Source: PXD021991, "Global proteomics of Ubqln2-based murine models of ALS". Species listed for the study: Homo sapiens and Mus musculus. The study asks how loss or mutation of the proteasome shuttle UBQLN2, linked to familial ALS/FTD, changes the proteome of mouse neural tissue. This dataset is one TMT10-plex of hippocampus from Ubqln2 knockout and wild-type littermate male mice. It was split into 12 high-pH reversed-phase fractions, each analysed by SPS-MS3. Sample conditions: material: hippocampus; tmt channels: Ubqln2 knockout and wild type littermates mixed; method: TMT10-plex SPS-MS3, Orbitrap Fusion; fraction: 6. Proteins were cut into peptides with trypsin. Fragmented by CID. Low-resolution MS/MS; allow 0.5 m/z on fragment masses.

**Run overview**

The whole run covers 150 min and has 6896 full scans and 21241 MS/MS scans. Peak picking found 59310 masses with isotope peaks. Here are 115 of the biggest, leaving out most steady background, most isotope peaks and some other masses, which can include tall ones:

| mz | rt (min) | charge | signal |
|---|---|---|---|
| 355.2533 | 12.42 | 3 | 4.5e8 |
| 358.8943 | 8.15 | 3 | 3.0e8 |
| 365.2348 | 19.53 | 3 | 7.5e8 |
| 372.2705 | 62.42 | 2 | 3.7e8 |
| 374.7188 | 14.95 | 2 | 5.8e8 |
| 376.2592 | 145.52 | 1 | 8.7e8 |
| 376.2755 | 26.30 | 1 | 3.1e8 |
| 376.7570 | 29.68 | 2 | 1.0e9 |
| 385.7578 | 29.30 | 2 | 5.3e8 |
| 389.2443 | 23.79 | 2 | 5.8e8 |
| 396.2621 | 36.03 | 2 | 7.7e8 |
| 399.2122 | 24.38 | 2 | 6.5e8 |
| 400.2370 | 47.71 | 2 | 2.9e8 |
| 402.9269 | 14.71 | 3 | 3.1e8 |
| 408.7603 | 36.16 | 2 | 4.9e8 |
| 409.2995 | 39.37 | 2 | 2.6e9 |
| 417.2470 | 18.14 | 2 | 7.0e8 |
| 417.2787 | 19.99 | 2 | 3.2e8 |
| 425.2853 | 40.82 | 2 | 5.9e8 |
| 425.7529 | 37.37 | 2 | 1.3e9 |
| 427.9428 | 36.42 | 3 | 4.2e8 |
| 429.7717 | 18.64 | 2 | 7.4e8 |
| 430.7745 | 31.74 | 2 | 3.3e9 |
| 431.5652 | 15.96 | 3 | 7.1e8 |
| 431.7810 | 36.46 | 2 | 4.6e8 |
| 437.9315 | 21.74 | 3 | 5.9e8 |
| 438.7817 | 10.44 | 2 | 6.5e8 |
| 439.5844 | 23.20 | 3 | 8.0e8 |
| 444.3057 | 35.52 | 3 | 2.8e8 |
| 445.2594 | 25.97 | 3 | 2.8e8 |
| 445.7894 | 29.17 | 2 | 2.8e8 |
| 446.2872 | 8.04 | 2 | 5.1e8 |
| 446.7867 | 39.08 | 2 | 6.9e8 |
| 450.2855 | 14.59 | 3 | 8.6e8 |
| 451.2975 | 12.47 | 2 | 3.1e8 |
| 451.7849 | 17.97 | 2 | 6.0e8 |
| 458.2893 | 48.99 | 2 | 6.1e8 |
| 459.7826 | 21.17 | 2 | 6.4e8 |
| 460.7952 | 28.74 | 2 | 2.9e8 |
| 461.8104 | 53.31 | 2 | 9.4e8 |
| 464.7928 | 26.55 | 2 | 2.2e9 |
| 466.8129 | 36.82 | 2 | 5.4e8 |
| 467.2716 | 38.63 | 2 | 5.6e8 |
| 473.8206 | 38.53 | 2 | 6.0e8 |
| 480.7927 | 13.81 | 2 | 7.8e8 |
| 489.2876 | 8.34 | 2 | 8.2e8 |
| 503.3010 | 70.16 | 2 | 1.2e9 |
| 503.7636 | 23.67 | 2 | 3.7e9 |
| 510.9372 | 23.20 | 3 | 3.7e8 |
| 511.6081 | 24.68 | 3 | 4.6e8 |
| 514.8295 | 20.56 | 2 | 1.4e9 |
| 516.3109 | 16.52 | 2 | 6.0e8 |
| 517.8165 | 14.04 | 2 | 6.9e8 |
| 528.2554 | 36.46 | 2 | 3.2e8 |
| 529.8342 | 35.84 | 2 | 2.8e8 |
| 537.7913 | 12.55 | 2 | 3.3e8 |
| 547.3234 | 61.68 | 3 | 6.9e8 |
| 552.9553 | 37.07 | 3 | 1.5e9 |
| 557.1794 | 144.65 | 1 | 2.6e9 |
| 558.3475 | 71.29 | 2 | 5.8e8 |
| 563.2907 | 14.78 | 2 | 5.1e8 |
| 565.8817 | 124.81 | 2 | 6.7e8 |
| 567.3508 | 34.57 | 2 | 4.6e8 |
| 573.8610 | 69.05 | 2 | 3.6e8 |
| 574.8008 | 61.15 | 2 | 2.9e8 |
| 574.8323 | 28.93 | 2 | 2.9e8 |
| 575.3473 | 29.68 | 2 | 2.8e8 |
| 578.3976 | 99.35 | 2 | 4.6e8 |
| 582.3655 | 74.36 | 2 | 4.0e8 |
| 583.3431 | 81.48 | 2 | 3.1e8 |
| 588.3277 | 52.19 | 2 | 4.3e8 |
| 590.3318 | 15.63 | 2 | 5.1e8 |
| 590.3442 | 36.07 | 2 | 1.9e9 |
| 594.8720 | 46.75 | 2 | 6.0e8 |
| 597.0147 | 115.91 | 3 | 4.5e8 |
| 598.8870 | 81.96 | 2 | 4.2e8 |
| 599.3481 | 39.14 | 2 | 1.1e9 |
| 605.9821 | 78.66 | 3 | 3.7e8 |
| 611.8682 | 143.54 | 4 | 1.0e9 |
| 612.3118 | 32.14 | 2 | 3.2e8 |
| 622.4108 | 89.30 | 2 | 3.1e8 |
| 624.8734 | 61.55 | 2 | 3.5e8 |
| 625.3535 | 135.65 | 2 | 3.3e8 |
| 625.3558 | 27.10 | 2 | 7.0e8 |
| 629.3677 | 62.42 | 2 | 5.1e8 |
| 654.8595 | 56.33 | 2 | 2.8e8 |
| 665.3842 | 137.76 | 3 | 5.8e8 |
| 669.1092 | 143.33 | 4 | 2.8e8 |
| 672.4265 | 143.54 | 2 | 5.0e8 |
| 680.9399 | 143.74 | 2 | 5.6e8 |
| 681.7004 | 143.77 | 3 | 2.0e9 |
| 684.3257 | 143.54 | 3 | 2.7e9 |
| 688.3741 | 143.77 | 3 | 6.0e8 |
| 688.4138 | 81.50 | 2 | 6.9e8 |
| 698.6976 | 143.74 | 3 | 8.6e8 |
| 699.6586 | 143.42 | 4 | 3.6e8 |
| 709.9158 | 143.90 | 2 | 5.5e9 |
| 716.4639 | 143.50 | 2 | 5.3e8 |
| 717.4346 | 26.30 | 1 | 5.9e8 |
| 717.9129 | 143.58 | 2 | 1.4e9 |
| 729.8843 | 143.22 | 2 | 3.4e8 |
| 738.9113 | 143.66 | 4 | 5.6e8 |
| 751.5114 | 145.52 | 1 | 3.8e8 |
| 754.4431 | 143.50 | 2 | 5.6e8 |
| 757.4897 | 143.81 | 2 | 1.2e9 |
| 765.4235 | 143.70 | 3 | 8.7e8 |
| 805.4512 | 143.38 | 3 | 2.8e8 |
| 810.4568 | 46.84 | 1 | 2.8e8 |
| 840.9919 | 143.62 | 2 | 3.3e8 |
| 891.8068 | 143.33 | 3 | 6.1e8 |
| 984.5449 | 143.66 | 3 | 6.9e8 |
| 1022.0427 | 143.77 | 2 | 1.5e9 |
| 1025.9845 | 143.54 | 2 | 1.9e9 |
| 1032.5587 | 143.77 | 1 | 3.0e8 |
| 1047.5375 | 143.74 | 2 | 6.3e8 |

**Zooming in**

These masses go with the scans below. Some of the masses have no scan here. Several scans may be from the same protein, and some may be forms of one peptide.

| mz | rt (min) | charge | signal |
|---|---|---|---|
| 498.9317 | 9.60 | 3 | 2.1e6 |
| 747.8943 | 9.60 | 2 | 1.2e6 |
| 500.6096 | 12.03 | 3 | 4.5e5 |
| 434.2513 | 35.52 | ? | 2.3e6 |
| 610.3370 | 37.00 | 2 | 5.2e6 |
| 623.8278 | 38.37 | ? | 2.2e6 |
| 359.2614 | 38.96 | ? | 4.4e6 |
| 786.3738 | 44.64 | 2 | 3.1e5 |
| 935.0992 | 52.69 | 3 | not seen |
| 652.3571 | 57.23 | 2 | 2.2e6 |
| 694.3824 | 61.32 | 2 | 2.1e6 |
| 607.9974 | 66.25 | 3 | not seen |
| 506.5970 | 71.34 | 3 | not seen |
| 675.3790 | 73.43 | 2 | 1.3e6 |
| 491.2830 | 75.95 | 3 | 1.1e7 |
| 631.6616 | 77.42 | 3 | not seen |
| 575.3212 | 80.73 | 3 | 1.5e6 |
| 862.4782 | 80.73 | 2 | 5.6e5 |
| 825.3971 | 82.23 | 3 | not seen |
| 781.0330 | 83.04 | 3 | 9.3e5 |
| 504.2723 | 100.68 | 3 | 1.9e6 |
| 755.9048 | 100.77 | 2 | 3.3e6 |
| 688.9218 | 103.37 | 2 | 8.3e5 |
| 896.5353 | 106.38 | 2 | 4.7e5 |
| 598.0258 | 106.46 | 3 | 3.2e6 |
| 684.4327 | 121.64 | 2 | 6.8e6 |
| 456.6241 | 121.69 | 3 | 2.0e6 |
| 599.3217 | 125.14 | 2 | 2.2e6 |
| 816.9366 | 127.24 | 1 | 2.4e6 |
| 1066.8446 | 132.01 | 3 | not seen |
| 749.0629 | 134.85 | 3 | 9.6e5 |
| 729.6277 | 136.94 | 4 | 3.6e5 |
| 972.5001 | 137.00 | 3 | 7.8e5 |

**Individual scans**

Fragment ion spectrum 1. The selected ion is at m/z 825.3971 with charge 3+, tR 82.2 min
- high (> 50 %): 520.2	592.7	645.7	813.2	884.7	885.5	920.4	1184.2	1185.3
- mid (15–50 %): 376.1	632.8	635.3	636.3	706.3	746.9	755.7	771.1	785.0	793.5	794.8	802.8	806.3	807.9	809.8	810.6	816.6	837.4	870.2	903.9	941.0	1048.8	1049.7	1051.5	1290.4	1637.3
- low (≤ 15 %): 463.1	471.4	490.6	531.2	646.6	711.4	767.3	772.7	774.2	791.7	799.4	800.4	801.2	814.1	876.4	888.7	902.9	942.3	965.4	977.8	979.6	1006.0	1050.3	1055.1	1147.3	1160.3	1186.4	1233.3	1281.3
Top hit: (tmt)-SSSYSEANEPDLQMAN(deam)GSK(tmt) [99%]
Source protein: Disabled homolog 2-interacting protein (Dab2ip, Q3UHC7)
Assignments: 376.1 = y1; 520.2 = y3; 635.3 = y4; 706.3 = y5; 837.4 = y6; 965.4 = y7; 1290.4 = y10; 645.7 = y10^2; 767.3 = y12^2; 802.8 = y13^2; 870.2 = b6; 1184.2 = b9; 592.7 = b9^2; 1281.3 = b10; 755.7 = b12^2; 884.7 = b14^2; 920.4 = b15^2; 977.8 = b16^2; 1049.7 = b18^2; 463.1 = y2 or a3; 1185.3 = b9 M+1

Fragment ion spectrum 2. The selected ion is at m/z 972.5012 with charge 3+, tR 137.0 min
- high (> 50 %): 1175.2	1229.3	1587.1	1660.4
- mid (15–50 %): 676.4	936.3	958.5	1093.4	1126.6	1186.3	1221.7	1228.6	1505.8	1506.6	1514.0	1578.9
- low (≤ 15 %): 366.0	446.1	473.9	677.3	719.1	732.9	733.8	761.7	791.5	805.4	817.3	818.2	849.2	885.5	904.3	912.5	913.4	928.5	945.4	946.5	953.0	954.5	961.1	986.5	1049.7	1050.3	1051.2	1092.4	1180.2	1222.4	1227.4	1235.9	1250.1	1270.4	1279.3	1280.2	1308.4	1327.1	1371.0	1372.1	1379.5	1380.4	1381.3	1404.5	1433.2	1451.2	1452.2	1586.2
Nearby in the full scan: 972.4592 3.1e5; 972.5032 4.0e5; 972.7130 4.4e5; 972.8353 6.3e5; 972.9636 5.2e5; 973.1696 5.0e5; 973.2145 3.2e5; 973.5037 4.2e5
Top hit: (tmt)-EDRPVSFYQLGSSQFQSNAVSLAR [99%]
Source protein: Arf-GAP with SH3 domain, ANK repeat and PH domain-containing protein 2 (Asap2, Q7SIG6)
Assignments: 366.0 = y7^2; 817.3 = y8; 945.4 = y9; 1092.4 = y10; 1221.7 = y22^2; 676.4 = b9^2; 732.9 = b10^2; 761.7 = b11^2; 805.4 = b12^2; 912.5 = b14^2; 986.5 = b15^2; 1050.3 = b16^2; 1093.4 = b17^2; 1186.3 = b19^2; 1235.9 = b20^2; 1371.0 = b23^2; 885.5 = a6; 1279.3 = y23^2 or b21^2

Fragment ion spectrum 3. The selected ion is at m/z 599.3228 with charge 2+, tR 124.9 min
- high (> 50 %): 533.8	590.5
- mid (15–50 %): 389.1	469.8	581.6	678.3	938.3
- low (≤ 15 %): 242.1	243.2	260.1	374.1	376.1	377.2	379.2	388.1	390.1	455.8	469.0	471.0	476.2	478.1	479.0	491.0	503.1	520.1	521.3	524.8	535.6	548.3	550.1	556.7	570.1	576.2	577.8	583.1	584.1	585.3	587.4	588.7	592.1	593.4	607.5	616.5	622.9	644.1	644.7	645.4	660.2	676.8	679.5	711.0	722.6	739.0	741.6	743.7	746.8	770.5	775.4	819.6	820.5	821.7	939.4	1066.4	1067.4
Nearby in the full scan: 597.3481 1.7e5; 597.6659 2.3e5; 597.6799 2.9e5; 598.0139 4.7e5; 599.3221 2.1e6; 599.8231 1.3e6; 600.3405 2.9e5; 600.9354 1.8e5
Top hit: (tmt)-FVDSPYQI [99%]
Source protein: Protein FAM234B (Fam234b, Q8BYI8)
Assignments: 260.1 = y2; 520.1 = y4; 476.2 = b2; 678.3 = b4; 775.4 = b5; 938.3 = b6; 1066.4 = b7; 242.1 = y2-H2O; 590.5 = precursor-H2O^2; 521.3 = y4 M+1; 679.5 = b4 M+1; 939.4 = b6 M+1; 1067.4 = b7 M+1

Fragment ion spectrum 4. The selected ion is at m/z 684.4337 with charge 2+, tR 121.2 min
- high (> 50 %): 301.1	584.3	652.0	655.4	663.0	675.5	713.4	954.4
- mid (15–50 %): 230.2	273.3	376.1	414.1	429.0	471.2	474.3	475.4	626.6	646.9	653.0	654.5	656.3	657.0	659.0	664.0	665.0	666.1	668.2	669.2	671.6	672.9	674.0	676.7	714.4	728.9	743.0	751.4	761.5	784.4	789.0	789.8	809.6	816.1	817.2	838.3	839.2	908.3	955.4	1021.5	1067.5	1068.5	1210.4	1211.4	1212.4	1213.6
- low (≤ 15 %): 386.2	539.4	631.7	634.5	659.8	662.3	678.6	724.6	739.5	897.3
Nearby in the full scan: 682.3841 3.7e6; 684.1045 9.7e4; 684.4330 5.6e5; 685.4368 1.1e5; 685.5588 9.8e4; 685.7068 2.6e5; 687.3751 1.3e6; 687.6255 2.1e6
Top hit: (tmt)-ALGLAPGVLATR [99%]
Source protein: Immunity-related GTPase family Q protein (Irgq, Q8VIM9)
Assignments: 713.4 = y7; 784.4 = y8; 897.3 = y9; 954.4 = y10; 1067.5 = y11; 301.1 = b1; 414.1 = b2; 471.2 = b3; 584.3 = b4; 655.4 = b5; 809.6 = b7; 1021.5 = b9; 273.3 = a1; 386.2 = a2; 675.5 = precursor-H2O^2; 656.3 = b5 M+1; 714.4 = y7 M+1; 955.4 = y10 M+1; 1068.5 = y11 M+1

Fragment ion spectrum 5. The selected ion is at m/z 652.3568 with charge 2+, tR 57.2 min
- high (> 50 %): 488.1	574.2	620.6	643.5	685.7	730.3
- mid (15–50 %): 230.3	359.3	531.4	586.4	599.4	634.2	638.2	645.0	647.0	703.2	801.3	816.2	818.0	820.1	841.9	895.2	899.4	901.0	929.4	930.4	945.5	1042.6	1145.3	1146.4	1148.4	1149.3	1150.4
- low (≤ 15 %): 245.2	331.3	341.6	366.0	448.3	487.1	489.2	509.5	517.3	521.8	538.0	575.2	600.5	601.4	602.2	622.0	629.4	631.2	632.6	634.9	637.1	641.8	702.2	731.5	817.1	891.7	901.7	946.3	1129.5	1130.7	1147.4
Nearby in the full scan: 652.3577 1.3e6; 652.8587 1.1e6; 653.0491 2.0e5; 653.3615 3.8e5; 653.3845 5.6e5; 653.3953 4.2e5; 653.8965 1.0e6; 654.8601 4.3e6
Top hit: (tmt)-EELEAQLSR [99%]
Source protein: Carbohydrate deacetylase (Ydjc, Q14BV6)
Assignments: 574.2 = y5; 703.2 = y6; 816.2 = y7; 945.5 = y8; 488.1 = b2; 730.3 = b4; 801.3 = b5; 929.4 = b6; 1042.6 = b7; 1129.5 = b8; 643.5 = precursor-H2O^2; 489.2 = b2 M+1; 575.2 = y5 M+1; 731.5 = b4 M+1; 817.1 = y7 M+1; 930.4 = b6 M+1; 946.3 = y8 M+1

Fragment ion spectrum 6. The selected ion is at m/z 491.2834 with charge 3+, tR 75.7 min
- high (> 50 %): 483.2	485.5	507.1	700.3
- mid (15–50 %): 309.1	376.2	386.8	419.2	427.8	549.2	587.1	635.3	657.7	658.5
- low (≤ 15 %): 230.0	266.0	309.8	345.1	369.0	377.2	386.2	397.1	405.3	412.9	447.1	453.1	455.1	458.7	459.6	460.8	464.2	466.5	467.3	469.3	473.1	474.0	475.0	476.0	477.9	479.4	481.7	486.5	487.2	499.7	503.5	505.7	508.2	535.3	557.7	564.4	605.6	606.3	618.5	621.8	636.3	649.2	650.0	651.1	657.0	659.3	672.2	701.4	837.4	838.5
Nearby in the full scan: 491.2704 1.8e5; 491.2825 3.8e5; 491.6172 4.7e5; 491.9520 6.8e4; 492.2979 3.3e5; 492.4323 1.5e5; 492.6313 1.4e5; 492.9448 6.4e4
Top hit: (tmt)-DELLHQMK(tmt) [99%]
Source protein: Bridge-like lipid transfer protein family member 3B (Bltp3b, A2RSJ4)
Assignments: 376.2 = y1; 507.1 = y2; 635.3 = y3; 386.8 = y4^2; 499.7 = y6^2; 564.4 = y7^2; 345.1 = b1; 587.1 = b3; 700.3 = b4; 837.4 = b5; 419.2 = b5^2; 483.2 = b6^2; 549.2 = b7^2; 485.5 = precursor-H2O^3; 377.2 = y1 M+1; 508.2 = y2 M+1; 636.3 = y3 M+1; 701.4 = b4 M+1; 838.5 = b5 M+1

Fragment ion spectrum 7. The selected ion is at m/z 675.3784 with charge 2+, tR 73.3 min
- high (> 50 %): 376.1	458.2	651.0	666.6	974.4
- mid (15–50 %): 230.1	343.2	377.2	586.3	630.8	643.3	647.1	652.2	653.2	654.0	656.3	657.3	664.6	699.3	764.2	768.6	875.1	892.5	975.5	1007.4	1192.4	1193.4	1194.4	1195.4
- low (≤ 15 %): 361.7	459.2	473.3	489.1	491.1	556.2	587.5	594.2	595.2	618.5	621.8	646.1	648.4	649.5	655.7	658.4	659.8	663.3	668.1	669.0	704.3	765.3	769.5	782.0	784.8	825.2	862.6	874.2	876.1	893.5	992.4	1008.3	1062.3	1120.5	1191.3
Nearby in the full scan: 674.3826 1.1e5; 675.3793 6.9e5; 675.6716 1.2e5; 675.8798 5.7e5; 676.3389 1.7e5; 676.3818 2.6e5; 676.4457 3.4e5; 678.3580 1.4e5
Top hit: (tmt)-LDQIC(cam)DK(tmt) [99%]
Source protein: Calsyntenin-2 (Clstn2, Q9ER65)
Assignments: 376.1 = y1; 491.1 = y2; 651.0 = y3; 764.2 = y4; 892.5 = y5; 1007.4 = y6; 343.2 = b1; 458.2 = b2; 586.3 = b3; 699.3 = b4; 974.4 = b6; 473.3 = y2-H2O; 666.6 = precursor-H2O^2; 377.2 = y1 M+1; 459.2 = b2 M+1; 587.5 = b3 M+1; 893.5 = y5 M+1; 975.5 = b6 M+1; 1008.3 = y6 M+1

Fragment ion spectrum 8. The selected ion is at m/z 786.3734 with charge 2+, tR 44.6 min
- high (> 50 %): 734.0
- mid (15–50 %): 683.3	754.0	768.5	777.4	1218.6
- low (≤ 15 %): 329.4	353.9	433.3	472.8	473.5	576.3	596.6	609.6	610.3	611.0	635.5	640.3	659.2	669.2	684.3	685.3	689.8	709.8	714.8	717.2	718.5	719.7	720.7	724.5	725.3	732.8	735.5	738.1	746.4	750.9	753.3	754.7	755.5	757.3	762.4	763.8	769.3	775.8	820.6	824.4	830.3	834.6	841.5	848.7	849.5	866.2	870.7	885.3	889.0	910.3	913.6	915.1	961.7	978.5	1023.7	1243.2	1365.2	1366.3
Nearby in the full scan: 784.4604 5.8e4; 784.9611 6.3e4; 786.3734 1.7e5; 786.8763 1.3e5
Top hit: (tmt)-VGSDASSQQEFTS [99%]
Source protein: Peroxisomal biogenesis factor 19 (Pex19, Q8VCI5)
Assignments: 329.4 = b1; 473.5 = b3; 659.2 = b5; 746.4 = b6; 961.7 = b8; 1218.6 = b10; 777.4 = precursor-H2O^2

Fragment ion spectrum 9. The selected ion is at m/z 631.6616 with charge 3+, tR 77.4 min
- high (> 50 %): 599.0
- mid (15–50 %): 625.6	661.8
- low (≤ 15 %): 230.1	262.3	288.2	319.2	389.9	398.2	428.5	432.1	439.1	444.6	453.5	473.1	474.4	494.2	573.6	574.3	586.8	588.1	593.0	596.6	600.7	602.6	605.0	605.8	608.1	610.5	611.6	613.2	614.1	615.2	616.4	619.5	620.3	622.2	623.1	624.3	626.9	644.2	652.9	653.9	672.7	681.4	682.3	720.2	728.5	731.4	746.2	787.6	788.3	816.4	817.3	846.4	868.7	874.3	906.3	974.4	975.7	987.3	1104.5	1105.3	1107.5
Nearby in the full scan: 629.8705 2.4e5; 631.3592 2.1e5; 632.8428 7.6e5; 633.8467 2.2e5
Top hit: (tmt)-PAGSSTSGLC(cam)GTGVLGSR [99%]
Source protein: Proline-rich coiled-coil 2B (Prrc2b, F8WHT3)
Assignments: 432.1 = y4; 746.2 = y8; 906.3 = y9; 874.3 = b8; 987.3 = b9; 494.2 = b9^2; 731.4 = b14^2; 787.6 = b15^2; 816.4 = b16^2; 672.7 = b13-H2O^2; 625.6 = precursor-H2O^3

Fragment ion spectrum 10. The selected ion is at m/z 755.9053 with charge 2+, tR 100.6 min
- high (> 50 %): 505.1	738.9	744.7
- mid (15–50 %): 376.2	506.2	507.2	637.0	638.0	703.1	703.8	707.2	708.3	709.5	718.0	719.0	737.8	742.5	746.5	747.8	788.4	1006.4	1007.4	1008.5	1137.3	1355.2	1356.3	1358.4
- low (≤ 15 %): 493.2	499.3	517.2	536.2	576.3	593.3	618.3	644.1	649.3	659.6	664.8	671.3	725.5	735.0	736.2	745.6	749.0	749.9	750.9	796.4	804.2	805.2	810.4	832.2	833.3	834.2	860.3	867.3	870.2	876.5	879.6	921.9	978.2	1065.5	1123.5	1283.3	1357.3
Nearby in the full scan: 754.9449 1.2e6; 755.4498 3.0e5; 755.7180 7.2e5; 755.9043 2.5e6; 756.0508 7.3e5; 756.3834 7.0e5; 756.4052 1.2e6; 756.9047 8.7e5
Top hit: (tmt)-C(cam)DAMSVLEK(tmt) [95%]
Source protein: Cytoplasmic dynein 1 light intermediate chain 2 (Dync1li2, Q6PDL0)
Assignments: 376.2 = y1; 618.3 = y3; 505.1 = b2; 707.2 = b4; 1006.4 = b7 or y7; 746.5 = precursor-H2O^2; 747.8 = precursor-NH3^2

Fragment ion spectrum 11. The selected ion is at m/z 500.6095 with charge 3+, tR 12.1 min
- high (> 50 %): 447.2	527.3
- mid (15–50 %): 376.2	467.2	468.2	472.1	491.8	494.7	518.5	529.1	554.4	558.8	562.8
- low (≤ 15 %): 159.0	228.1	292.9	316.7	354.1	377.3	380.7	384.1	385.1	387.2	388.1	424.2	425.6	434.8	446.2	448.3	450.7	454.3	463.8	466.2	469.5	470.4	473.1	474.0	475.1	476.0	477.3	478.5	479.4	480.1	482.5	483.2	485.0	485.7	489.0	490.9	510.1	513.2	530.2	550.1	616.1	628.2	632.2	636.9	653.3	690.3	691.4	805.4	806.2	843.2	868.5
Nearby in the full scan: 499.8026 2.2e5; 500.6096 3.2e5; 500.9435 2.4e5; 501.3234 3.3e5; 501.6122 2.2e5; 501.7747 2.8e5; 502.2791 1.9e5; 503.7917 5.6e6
Top hit: NLRPGDSQNAAK(tmt) [99%]
Source protein: Immunity-related GTPase family Q protein (Irgq, Q8VIM9)
Assignments: 376.2 = y1; 447.2 = y2; 632.2 = y4; 316.7 = y4^2; 424.2 = y6^2; 558.8 = y9^2; 636.9 = y10^2; 384.1 = b3; 653.3 = b6; 868.5 = b8; 434.8 = b8^2; 491.8 = b9^2; 527.3 = b10^2; 562.8 = b11^2; 425.6 = b8-H2O^2; 483.2 = b9-NH3^2 or b9-H2O^2; 494.7 = precursor-H2O^3; 377.3 = y1 M+1; 385.1 = b3 M+1; 448.3 = y2 M+1

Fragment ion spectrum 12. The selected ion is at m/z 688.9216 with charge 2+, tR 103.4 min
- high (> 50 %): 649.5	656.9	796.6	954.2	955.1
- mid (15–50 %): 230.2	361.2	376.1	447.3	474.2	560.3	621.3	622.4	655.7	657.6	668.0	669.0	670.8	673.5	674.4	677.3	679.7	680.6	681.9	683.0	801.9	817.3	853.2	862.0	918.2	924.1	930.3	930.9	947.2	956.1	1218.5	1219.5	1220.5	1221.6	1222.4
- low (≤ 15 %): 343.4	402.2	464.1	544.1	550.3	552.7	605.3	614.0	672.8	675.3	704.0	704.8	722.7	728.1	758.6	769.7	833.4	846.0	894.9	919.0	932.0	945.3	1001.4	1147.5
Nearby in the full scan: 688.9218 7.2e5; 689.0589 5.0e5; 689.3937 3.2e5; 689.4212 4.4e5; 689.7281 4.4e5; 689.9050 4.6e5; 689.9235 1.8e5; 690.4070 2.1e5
Top hit: (tmt)-SLNC(cam)IIAK(tmt) [98%]
Source protein: Type II inositol 3,4-bisphosphate 4-phosphatase (Inpp4b, Q6P1Y8)
Assignments: 376.1 = y1; 447.3 = y2; 560.3 = y3; 673.5 = y4; 833.4 = y5; 947.2 = y6; 474.2 = y6^2; 544.1 = b3; 704.0 = b4; 817.3 = b5; 930.3 = b6; 1001.4 = b7; 402.2 = a2; 679.7 = precursor-H2O^2; 680.6 = precursor-NH3^2

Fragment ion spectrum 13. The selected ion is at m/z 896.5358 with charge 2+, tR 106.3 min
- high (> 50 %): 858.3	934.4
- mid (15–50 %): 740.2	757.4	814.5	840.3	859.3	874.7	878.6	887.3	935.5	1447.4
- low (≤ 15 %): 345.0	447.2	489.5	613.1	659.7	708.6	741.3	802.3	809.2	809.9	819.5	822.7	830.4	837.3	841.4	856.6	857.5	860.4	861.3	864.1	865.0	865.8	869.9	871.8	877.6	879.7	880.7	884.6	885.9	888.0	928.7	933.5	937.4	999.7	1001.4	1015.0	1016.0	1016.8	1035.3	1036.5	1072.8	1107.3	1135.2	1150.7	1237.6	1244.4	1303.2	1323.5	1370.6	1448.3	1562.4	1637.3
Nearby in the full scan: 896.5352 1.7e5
Top hit: (tmt)-DPLTTTPPPPVAK(tmt) [99%]
Source protein: Arf-GAP with SH3 domain, ANK repeat and PH domain-containing protein 2 (Asap2, Q7SIG6)
Assignments: 447.2 = y2; 740.2 = y5; 837.3 = y6; 934.4 = y7; 1035.3 = y8; 1237.6 = y10; 1447.4 = y12; 345.0 = b1; 757.4 = b5; 858.3 = b6; 840.3 = b6-H2O; 937.4 = b7-H2O; 887.3 = precursor-H2O^2; 741.3 = y5 M+1; 841.4 = b6-H2O M+1; 859.3 = b6 M+1; 935.5 = y7 M+1; 1448.3 = y12 M+1

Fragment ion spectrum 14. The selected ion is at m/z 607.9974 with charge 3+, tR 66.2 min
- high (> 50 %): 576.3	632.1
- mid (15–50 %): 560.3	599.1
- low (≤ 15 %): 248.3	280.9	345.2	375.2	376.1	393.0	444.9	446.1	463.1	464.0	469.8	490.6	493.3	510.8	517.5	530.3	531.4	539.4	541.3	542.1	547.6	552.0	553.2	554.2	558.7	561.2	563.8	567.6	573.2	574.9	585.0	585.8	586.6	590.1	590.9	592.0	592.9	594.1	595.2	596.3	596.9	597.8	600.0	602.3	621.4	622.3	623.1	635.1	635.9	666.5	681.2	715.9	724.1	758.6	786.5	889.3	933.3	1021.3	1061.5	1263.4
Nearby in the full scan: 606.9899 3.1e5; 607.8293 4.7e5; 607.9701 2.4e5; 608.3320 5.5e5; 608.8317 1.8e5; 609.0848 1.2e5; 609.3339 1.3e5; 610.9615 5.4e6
Top hit: (tmt)-TSGTLEAMNQPSK(tmt) [99%]
Source protein: Arf-GAP with SH3 domain, ANK repeat and PH domain-containing protein 2 (Asap2, Q7SIG6)
Assignments: 376.1 = y1; 560.3 = y3; 576.3 = b4; 889.3 = b7; 510.8 = b8^2; 632.1 = b10^2; 446.1 = y2-NH3; 602.3 = precursor-H2O^3; 561.2 = y3 M+1

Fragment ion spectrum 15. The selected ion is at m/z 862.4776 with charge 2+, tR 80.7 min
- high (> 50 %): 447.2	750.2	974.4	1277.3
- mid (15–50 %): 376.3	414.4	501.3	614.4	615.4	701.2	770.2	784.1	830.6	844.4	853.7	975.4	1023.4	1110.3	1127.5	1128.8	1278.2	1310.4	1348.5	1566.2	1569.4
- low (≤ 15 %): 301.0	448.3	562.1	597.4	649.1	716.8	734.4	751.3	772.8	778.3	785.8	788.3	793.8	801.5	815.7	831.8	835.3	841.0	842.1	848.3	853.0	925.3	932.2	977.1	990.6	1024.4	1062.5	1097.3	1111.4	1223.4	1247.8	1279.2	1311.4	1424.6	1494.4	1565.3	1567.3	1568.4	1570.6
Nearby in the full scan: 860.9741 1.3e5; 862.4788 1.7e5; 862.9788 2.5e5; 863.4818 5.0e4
Top hit: (tmt)-ALSLSSADSTDAK(tmt) [99%]
Source protein: Proline-rich coiled-coil 2B (Prrc2b, F8WHT3)
Assignments: 376.3 = y1; 447.2 = y2; 562.1 = y3; 750.2 = y5; 1023.4 = y8; 1110.3 = y9; 1223.4 = y10; 1310.4 = y11; 301.0 = b1; 501.3 = b3; 614.4 = b4; 701.2 = b5; 788.3 = b6; 974.4 = b8; 1277.3 = b11; 1348.5 = b12; 848.3 = y6-NH3; 770.2 = b6-H2O; 853.7 = precursor-H2O^2; 448.3 = y2 M+1; 751.3 = y5 M+1; 975.4 = b8 M+1; 1024.4 = y8 M+1; 1111.4 = y9 M+1; 1278.2 = b11 M+1; 1311.4 = y11 M+1

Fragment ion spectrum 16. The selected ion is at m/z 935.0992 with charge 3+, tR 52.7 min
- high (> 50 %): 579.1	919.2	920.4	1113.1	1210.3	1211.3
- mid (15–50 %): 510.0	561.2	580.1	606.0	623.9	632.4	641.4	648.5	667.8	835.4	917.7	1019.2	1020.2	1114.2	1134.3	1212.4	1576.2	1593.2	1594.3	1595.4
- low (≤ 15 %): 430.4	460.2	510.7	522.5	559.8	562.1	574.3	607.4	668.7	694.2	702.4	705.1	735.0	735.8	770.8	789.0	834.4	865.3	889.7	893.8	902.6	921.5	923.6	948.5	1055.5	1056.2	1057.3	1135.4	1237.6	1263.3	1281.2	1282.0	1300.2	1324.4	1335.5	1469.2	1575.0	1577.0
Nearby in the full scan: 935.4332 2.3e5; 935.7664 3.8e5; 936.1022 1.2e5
Top hit: (tmt)-TVMSGENADEASTAPGHPQDGSYPR [99%]
Source protein: Potassium voltage-gated channel subfamily A member 1 (Kcna1, P16388)
Assignments: 579.1 = y5; 694.2 = y6; 919.2 = y8; 460.2 = y8^2; 1056.2 = y9; 1210.3 = y11; 606.0 = y11^2; 1281.2 = y12; 641.4 = y12^2; 735.0 = y14^2; 770.8 = y15^2; 835.4 = y16^2; 561.2 = b3; 705.1 = b5; 1019.2 = b8; 1134.3 = b9; 1263.3 = b10; 667.8 = b11^2; 1055.5 = b19^2; 702.4 = b12-H2O^2; 865.3 = b16-H2O^2; 1113.1 = y10 or b20^2; 562.1 = b3 M+1; 580.1 = y5 M+1; 920.4 = y8 M+1; 1211.3 = y11 M+1; 1282.0 = y12 M+1

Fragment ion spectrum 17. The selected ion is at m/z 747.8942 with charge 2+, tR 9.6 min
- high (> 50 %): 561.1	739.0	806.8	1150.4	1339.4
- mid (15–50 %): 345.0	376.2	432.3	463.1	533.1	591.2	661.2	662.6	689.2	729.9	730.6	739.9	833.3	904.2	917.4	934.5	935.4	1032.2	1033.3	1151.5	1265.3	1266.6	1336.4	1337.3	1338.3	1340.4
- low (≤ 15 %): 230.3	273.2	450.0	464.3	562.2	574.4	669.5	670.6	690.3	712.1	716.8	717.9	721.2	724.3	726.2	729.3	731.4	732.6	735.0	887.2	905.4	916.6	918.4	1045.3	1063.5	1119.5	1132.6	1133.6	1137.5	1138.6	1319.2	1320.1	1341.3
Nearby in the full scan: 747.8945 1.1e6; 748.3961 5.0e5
Top hit: (tmt)-DSEQGSAQSK(tmt) [99%]
Source protein: Proline-rich coiled-coil 2B (Prrc2b, F8WHT3)
Assignments: 376.2 = y1; 463.1 = y2; 591.2 = y3; 662.6 = y4; 934.5 = y7; 1063.5 = y8; 1150.4 = y9; 345.0 = b1; 432.3 = b2; 561.1 = b3; 689.2 = b4; 833.3 = b6; 904.2 = b7; 1032.2 = b8; 1119.5 = b9; 916.6 = y7-H2O; 917.4 = y7-NH3; 1045.3 = y8-H2O; 1132.6 = y9-H2O; 1133.6 = y9-NH3; 729.3 = b5-NH3; 887.2 = b7-NH3; 533.1 = a3; 661.2 = a4; 739.0 = precursor-H2O^2; 464.3 = y2 M+1; 562.2 = b3 M+1; 690.3 = b4 M+1; 918.4 = y7-NH3 M+1; 935.4 = y7 M+1; 1151.5 = y9 M+1

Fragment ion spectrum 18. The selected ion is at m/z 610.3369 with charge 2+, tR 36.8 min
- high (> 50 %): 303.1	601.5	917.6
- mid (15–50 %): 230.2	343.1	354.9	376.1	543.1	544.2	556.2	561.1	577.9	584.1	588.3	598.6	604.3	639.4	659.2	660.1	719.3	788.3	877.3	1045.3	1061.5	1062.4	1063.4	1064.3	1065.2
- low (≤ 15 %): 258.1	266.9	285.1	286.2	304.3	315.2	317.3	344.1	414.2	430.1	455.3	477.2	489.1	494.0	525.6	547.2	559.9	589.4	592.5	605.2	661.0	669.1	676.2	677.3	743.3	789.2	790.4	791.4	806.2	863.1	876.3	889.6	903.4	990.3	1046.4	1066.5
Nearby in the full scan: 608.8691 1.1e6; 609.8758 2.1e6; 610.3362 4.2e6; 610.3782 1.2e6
Top hit: (tmt)-SLMVQEQR [99%]
Source protein: General receptor for phosphoinositides 1-associated scaffold protein (Tamalin, Q9JJA9)
Assignments: 303.1 = y2; 659.2 = y5; 790.4 = y6; 903.4 = y7; 430.1 = b2; 561.1 = b3; 788.3 = b5; 1045.3 = b7; 285.1 = y2-H2O; 543.1 = b3-H2O or y4-NH3; 601.5 = precursor-H2O^2; 789.2 = b5 M+1; 1046.4 = b7 M+1

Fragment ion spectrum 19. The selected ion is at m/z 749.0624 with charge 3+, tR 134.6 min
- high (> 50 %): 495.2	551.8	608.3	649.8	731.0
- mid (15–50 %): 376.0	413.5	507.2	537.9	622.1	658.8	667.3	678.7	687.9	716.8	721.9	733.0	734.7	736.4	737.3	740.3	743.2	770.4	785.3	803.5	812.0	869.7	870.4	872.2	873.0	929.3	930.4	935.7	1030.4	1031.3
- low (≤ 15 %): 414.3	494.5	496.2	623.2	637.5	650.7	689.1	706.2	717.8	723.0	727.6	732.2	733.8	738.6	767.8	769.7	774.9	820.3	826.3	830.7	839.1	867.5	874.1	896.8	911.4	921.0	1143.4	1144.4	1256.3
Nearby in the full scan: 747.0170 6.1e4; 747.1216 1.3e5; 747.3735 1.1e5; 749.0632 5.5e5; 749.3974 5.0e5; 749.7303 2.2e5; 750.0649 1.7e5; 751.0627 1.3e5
Top hit: (tmt)-FSPGAHYLLTGSYDMK(tmt) [99%]
Source protein: WD repeat-containing protein 47 (Wdr47, Q8CGF6)
Assignments: 376.0 = y1; 507.2 = y2; 622.1 = y3; 785.3 = y4; 872.2 = y5; 929.3 = y6; 1030.4 = y7; 1143.4 = y8; 826.3 = b6; 413.5 = b6^2; 495.2 = b7^2; 551.8 = b8^2; 608.3 = b9^2; 658.8 = b10^2; 731.0 = b12^2; 869.7 = b14^2; 911.4 = y6-H2O; 769.7 = y11-H2O^2; 649.8 = b10-H2O^2; 721.9 = b12-H2O^2; 743.2 = precursor-H2O^3; 623.2 = y3 M+1; 930.4 = y6 M+1; 1031.3 = y7 M+1; 1144.4 = y8 M+1

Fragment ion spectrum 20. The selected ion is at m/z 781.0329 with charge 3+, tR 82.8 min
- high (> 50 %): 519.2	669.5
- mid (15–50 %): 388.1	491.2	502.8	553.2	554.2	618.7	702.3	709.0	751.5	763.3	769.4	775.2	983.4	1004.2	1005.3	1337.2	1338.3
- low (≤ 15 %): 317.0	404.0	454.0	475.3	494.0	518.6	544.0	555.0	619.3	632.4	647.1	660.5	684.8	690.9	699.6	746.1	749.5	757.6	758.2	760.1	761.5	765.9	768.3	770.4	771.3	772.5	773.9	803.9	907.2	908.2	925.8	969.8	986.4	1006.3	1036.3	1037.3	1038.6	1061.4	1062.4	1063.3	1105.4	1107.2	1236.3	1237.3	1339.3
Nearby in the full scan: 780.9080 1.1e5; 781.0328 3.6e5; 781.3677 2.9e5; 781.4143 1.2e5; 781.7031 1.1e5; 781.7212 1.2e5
Top hit: (tmt)-IC(cam)EQFEAETPTDSEATQR [99%]
Source protein: Peroxisomal biogenesis factor 19 (Pex19, Q8VCI5)
Assignments: 404.0 = y3; 1004.2 = y9; 502.8 = y9^2; 1105.4 = y10; 553.2 = y10^2; 760.1 = b4; 1036.3 = b6; 1107.2 = b7; 1236.3 = b8; 618.7 = b8^2; 669.5 = b9^2; 768.3 = b11^2; 1237.3 = b8 M+1

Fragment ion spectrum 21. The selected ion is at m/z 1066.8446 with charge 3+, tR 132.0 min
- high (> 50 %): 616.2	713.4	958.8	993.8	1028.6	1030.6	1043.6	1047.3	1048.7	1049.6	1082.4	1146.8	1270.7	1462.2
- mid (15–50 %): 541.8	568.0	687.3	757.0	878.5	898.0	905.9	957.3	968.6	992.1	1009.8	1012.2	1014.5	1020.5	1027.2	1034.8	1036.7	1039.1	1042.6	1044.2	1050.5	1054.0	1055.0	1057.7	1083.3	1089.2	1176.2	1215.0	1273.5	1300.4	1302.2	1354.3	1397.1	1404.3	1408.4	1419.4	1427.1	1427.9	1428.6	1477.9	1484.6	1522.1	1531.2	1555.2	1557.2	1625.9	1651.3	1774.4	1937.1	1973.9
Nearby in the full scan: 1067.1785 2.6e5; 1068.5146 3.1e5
Top hit: (tmt)-DHC(cam)QWGSPFSVIEYEC(cam)K(tmt)PNETR with an M+1 precursor [70%]; else another sequence or form [30%]
Source protein: CB1 cannabinoid receptor-interacting protein 1 (Cnrip1, Q5M8N0), if the peptide is right
Assignments: 616.2 = y5; 713.4 = y9^2; 1215.0 = y18^2; 1427.1 = y21^2; 968.6 = b14^2; 1397.1 = b19^2; 1625.9 = b12-H2O

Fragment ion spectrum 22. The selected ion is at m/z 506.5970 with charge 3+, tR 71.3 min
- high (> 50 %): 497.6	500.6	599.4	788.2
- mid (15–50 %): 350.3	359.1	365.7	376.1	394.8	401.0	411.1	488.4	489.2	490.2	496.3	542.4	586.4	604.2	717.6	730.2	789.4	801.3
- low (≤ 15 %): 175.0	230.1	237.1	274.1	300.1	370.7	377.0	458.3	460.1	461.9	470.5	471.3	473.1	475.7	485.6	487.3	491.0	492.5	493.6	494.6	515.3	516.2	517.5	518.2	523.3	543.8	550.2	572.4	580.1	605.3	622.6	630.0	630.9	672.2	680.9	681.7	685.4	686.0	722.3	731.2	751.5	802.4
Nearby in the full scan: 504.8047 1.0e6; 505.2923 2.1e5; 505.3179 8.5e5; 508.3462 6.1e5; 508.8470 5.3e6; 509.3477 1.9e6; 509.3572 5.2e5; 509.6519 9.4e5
Top hit: (tmt)-SADTLAMGMHVR [95%]; else (tmt)-SATDLAMGMHVR [5%]
Source protein: Proline-rich coiled-coil 2B (Prrc2b, F8WHT3)
Assignments, taking the likeliest candidate: 175.0 = y1; 274.1 = y2; 411.1 = y3; 542.4 = y4; 599.4 = y5; 730.2 = y6; 365.7 = y6^2; 801.3 = y7; 401.0 = y7^2; 604.2 = b4; 717.6 = b5; 788.2 = b6; 394.8 = b6^2; 622.6 = b10^2; 672.2 = b11^2; 500.6 = precursor-H2O^3; 605.3 = b4 M+1; 731.2 = y6 M+1; 789.4 = b6 M+1; 802.4 = y7 M+1

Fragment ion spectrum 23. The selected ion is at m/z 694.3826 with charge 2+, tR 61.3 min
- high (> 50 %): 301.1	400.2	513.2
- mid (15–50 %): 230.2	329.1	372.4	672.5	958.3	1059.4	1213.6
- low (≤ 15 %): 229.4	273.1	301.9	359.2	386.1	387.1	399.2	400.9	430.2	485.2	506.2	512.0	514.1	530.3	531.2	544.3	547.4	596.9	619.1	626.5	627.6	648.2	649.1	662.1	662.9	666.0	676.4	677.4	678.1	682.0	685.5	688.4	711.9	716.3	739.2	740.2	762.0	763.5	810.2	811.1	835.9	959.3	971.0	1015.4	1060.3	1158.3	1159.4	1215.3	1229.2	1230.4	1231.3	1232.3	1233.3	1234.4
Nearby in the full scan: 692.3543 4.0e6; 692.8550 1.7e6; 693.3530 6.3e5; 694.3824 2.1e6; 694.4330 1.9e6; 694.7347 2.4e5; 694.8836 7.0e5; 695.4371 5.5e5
Top hit: (tmt)-VTPVLAC(cam)QDR [99%]
Source protein: BBSome complex member BBS7 (Bbs7, Q8K2G4)
Assignments: 649.1 = y5; 958.3 = y8; 1059.4 = y9; 329.1 = b1; 430.2 = b2; 626.5 = b4; 739.2 = b5; 810.2 = b6; 1213.6 = b9; 273.1 = y2-NH3; 400.2 = y3-H2O; 301.1 = a1; 685.5 = precursor-H2O^2; 627.6 = b4 M+1; 740.2 = b5 M+1; 811.1 = b6 M+1; 959.3 = y8 M+1; 1060.3 = y9 M+1

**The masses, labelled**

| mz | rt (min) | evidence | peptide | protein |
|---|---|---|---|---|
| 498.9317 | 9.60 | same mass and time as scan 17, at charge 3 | (tmt)-DSEQGSAQSK(tmt) | Prrc2b |
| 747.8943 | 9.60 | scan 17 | (tmt)-DSEQGSAQSK(tmt) | Prrc2b |
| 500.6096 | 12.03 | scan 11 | NLRPGDSQNAAK(tmt) | Irgq |
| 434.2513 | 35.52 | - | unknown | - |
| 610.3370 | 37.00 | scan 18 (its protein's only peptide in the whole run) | (tmt)-SLMVQEQR | Tamalin (rests on one peptide) |
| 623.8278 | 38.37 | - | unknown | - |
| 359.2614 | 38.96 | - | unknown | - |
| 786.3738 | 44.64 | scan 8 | (tmt)-VGSDASSQQEFTS | Pex19 |
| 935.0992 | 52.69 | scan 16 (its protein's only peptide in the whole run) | (tmt)-TVMSGENADEASTAPGHPQDGSYPR | Kcna1 (rests on one peptide) |
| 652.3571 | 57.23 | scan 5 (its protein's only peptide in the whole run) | (tmt)-EELEAQLSR | Ydjc (rests on one peptide) |
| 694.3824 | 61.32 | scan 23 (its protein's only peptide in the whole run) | (tmt)-VTPVLAC(cam)QDR | Bbs7 (rests on one peptide) |
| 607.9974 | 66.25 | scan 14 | (tmt)-TSGTLEAMNQPSK(tmt) | Asap2 |
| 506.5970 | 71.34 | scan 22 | (tmt)-SADTLAMGMHVR | Prrc2b |
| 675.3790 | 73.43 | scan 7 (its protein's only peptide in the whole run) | (tmt)-LDQIC(cam)DK(tmt) | Clstn2 (rests on one peptide) |
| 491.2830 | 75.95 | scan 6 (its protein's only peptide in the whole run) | (tmt)-DELLHQMK(tmt) | Bltp3b (rests on one peptide) |
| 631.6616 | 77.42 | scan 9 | (tmt)-PAGSSTSGLC(cam)GTGVLGSR | Prrc2b |
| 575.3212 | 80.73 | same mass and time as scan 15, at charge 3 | (tmt)-ALSLSSADSTDAK(tmt) | Prrc2b |
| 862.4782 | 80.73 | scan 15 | (tmt)-ALSLSSADSTDAK(tmt) | Prrc2b |
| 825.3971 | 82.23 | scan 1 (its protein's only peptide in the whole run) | (tmt)-SSSYSEANEPDLQMAN(deam)GSK(tmt) | Dab2ip (rests on one peptide) |
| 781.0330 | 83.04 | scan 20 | (tmt)-IC(cam)EQFEAETPTDSEATQR | Pex19 |
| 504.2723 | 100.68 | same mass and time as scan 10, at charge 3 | (tmt)-C(cam)DAMSVLEK(tmt) | Dync1li2 |
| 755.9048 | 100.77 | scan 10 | (tmt)-C(cam)DAMSVLEK(tmt) | Dync1li2 |
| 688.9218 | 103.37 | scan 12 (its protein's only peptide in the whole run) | (tmt)-SLNC(cam)IIAK(tmt) | Inpp4b (rests on one peptide) |
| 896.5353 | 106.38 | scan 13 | (tmt)-DPLTTTPPPPVAK(tmt) | Asap2 |
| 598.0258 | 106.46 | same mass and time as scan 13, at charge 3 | (tmt)-DPLTTTPPPPVAK(tmt) | Asap2 |
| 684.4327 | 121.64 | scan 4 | (tmt)-ALGLAPGVLATR | Irgq |
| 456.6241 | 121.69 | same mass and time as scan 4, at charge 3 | (tmt)-ALGLAPGVLATR | Irgq |
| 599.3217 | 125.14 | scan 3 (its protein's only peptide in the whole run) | (tmt)-FVDSPYQI | Fam234b (rests on one peptide) |
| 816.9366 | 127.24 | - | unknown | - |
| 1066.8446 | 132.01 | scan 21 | (tmt)-DHC(cam)QWGSPFSVIEYEC(cam)K(tmt)PNETR with an M+1 precursor (uncertain) | Cnrip1, if the peptide is right |
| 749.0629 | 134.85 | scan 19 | (tmt)-FSPGAHYLLTGSYDMK(tmt) | Wdr47 |
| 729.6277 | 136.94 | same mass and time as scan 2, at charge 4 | (tmt)-EDRPVSFYQLGSSQFQSNAVSLAR | Asap2 |
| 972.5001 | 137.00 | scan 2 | (tmt)-EDRPVSFYQLGSSQFQSNAVSLAR | Asap2 |

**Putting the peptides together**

- Scans 2, 13 and 14: 3 peptides of Arf-GAP with SH3 domain, ANK repeat and PH domain-containing protein 2 (Asap2, Q7SIG6). These scans cover residues 720-743 and 798-823 of its 958 residues.
- Scans 4 and 11: 2 peptides of Immunity-related GTPase family Q protein (Irgq, Q8VIM9). These scans cover residues 115-126 and 493-504 of its 583 residues.
- Scans 8 and 20: 2 peptides of Peroxisomal biogenesis factor 19 (Pex19, Q8VCI5). These scans cover residues 115-127 and 228-245 of its 299 residues.
- Scans 9, 15, 17 and 22: 4 peptides of Proline-rich coiled-coil 2B (Prrc2b, F8WHT3). These scans cover residues 413-425, 781-792, 1095-1112 and 1728-1737 of its 2230 residues.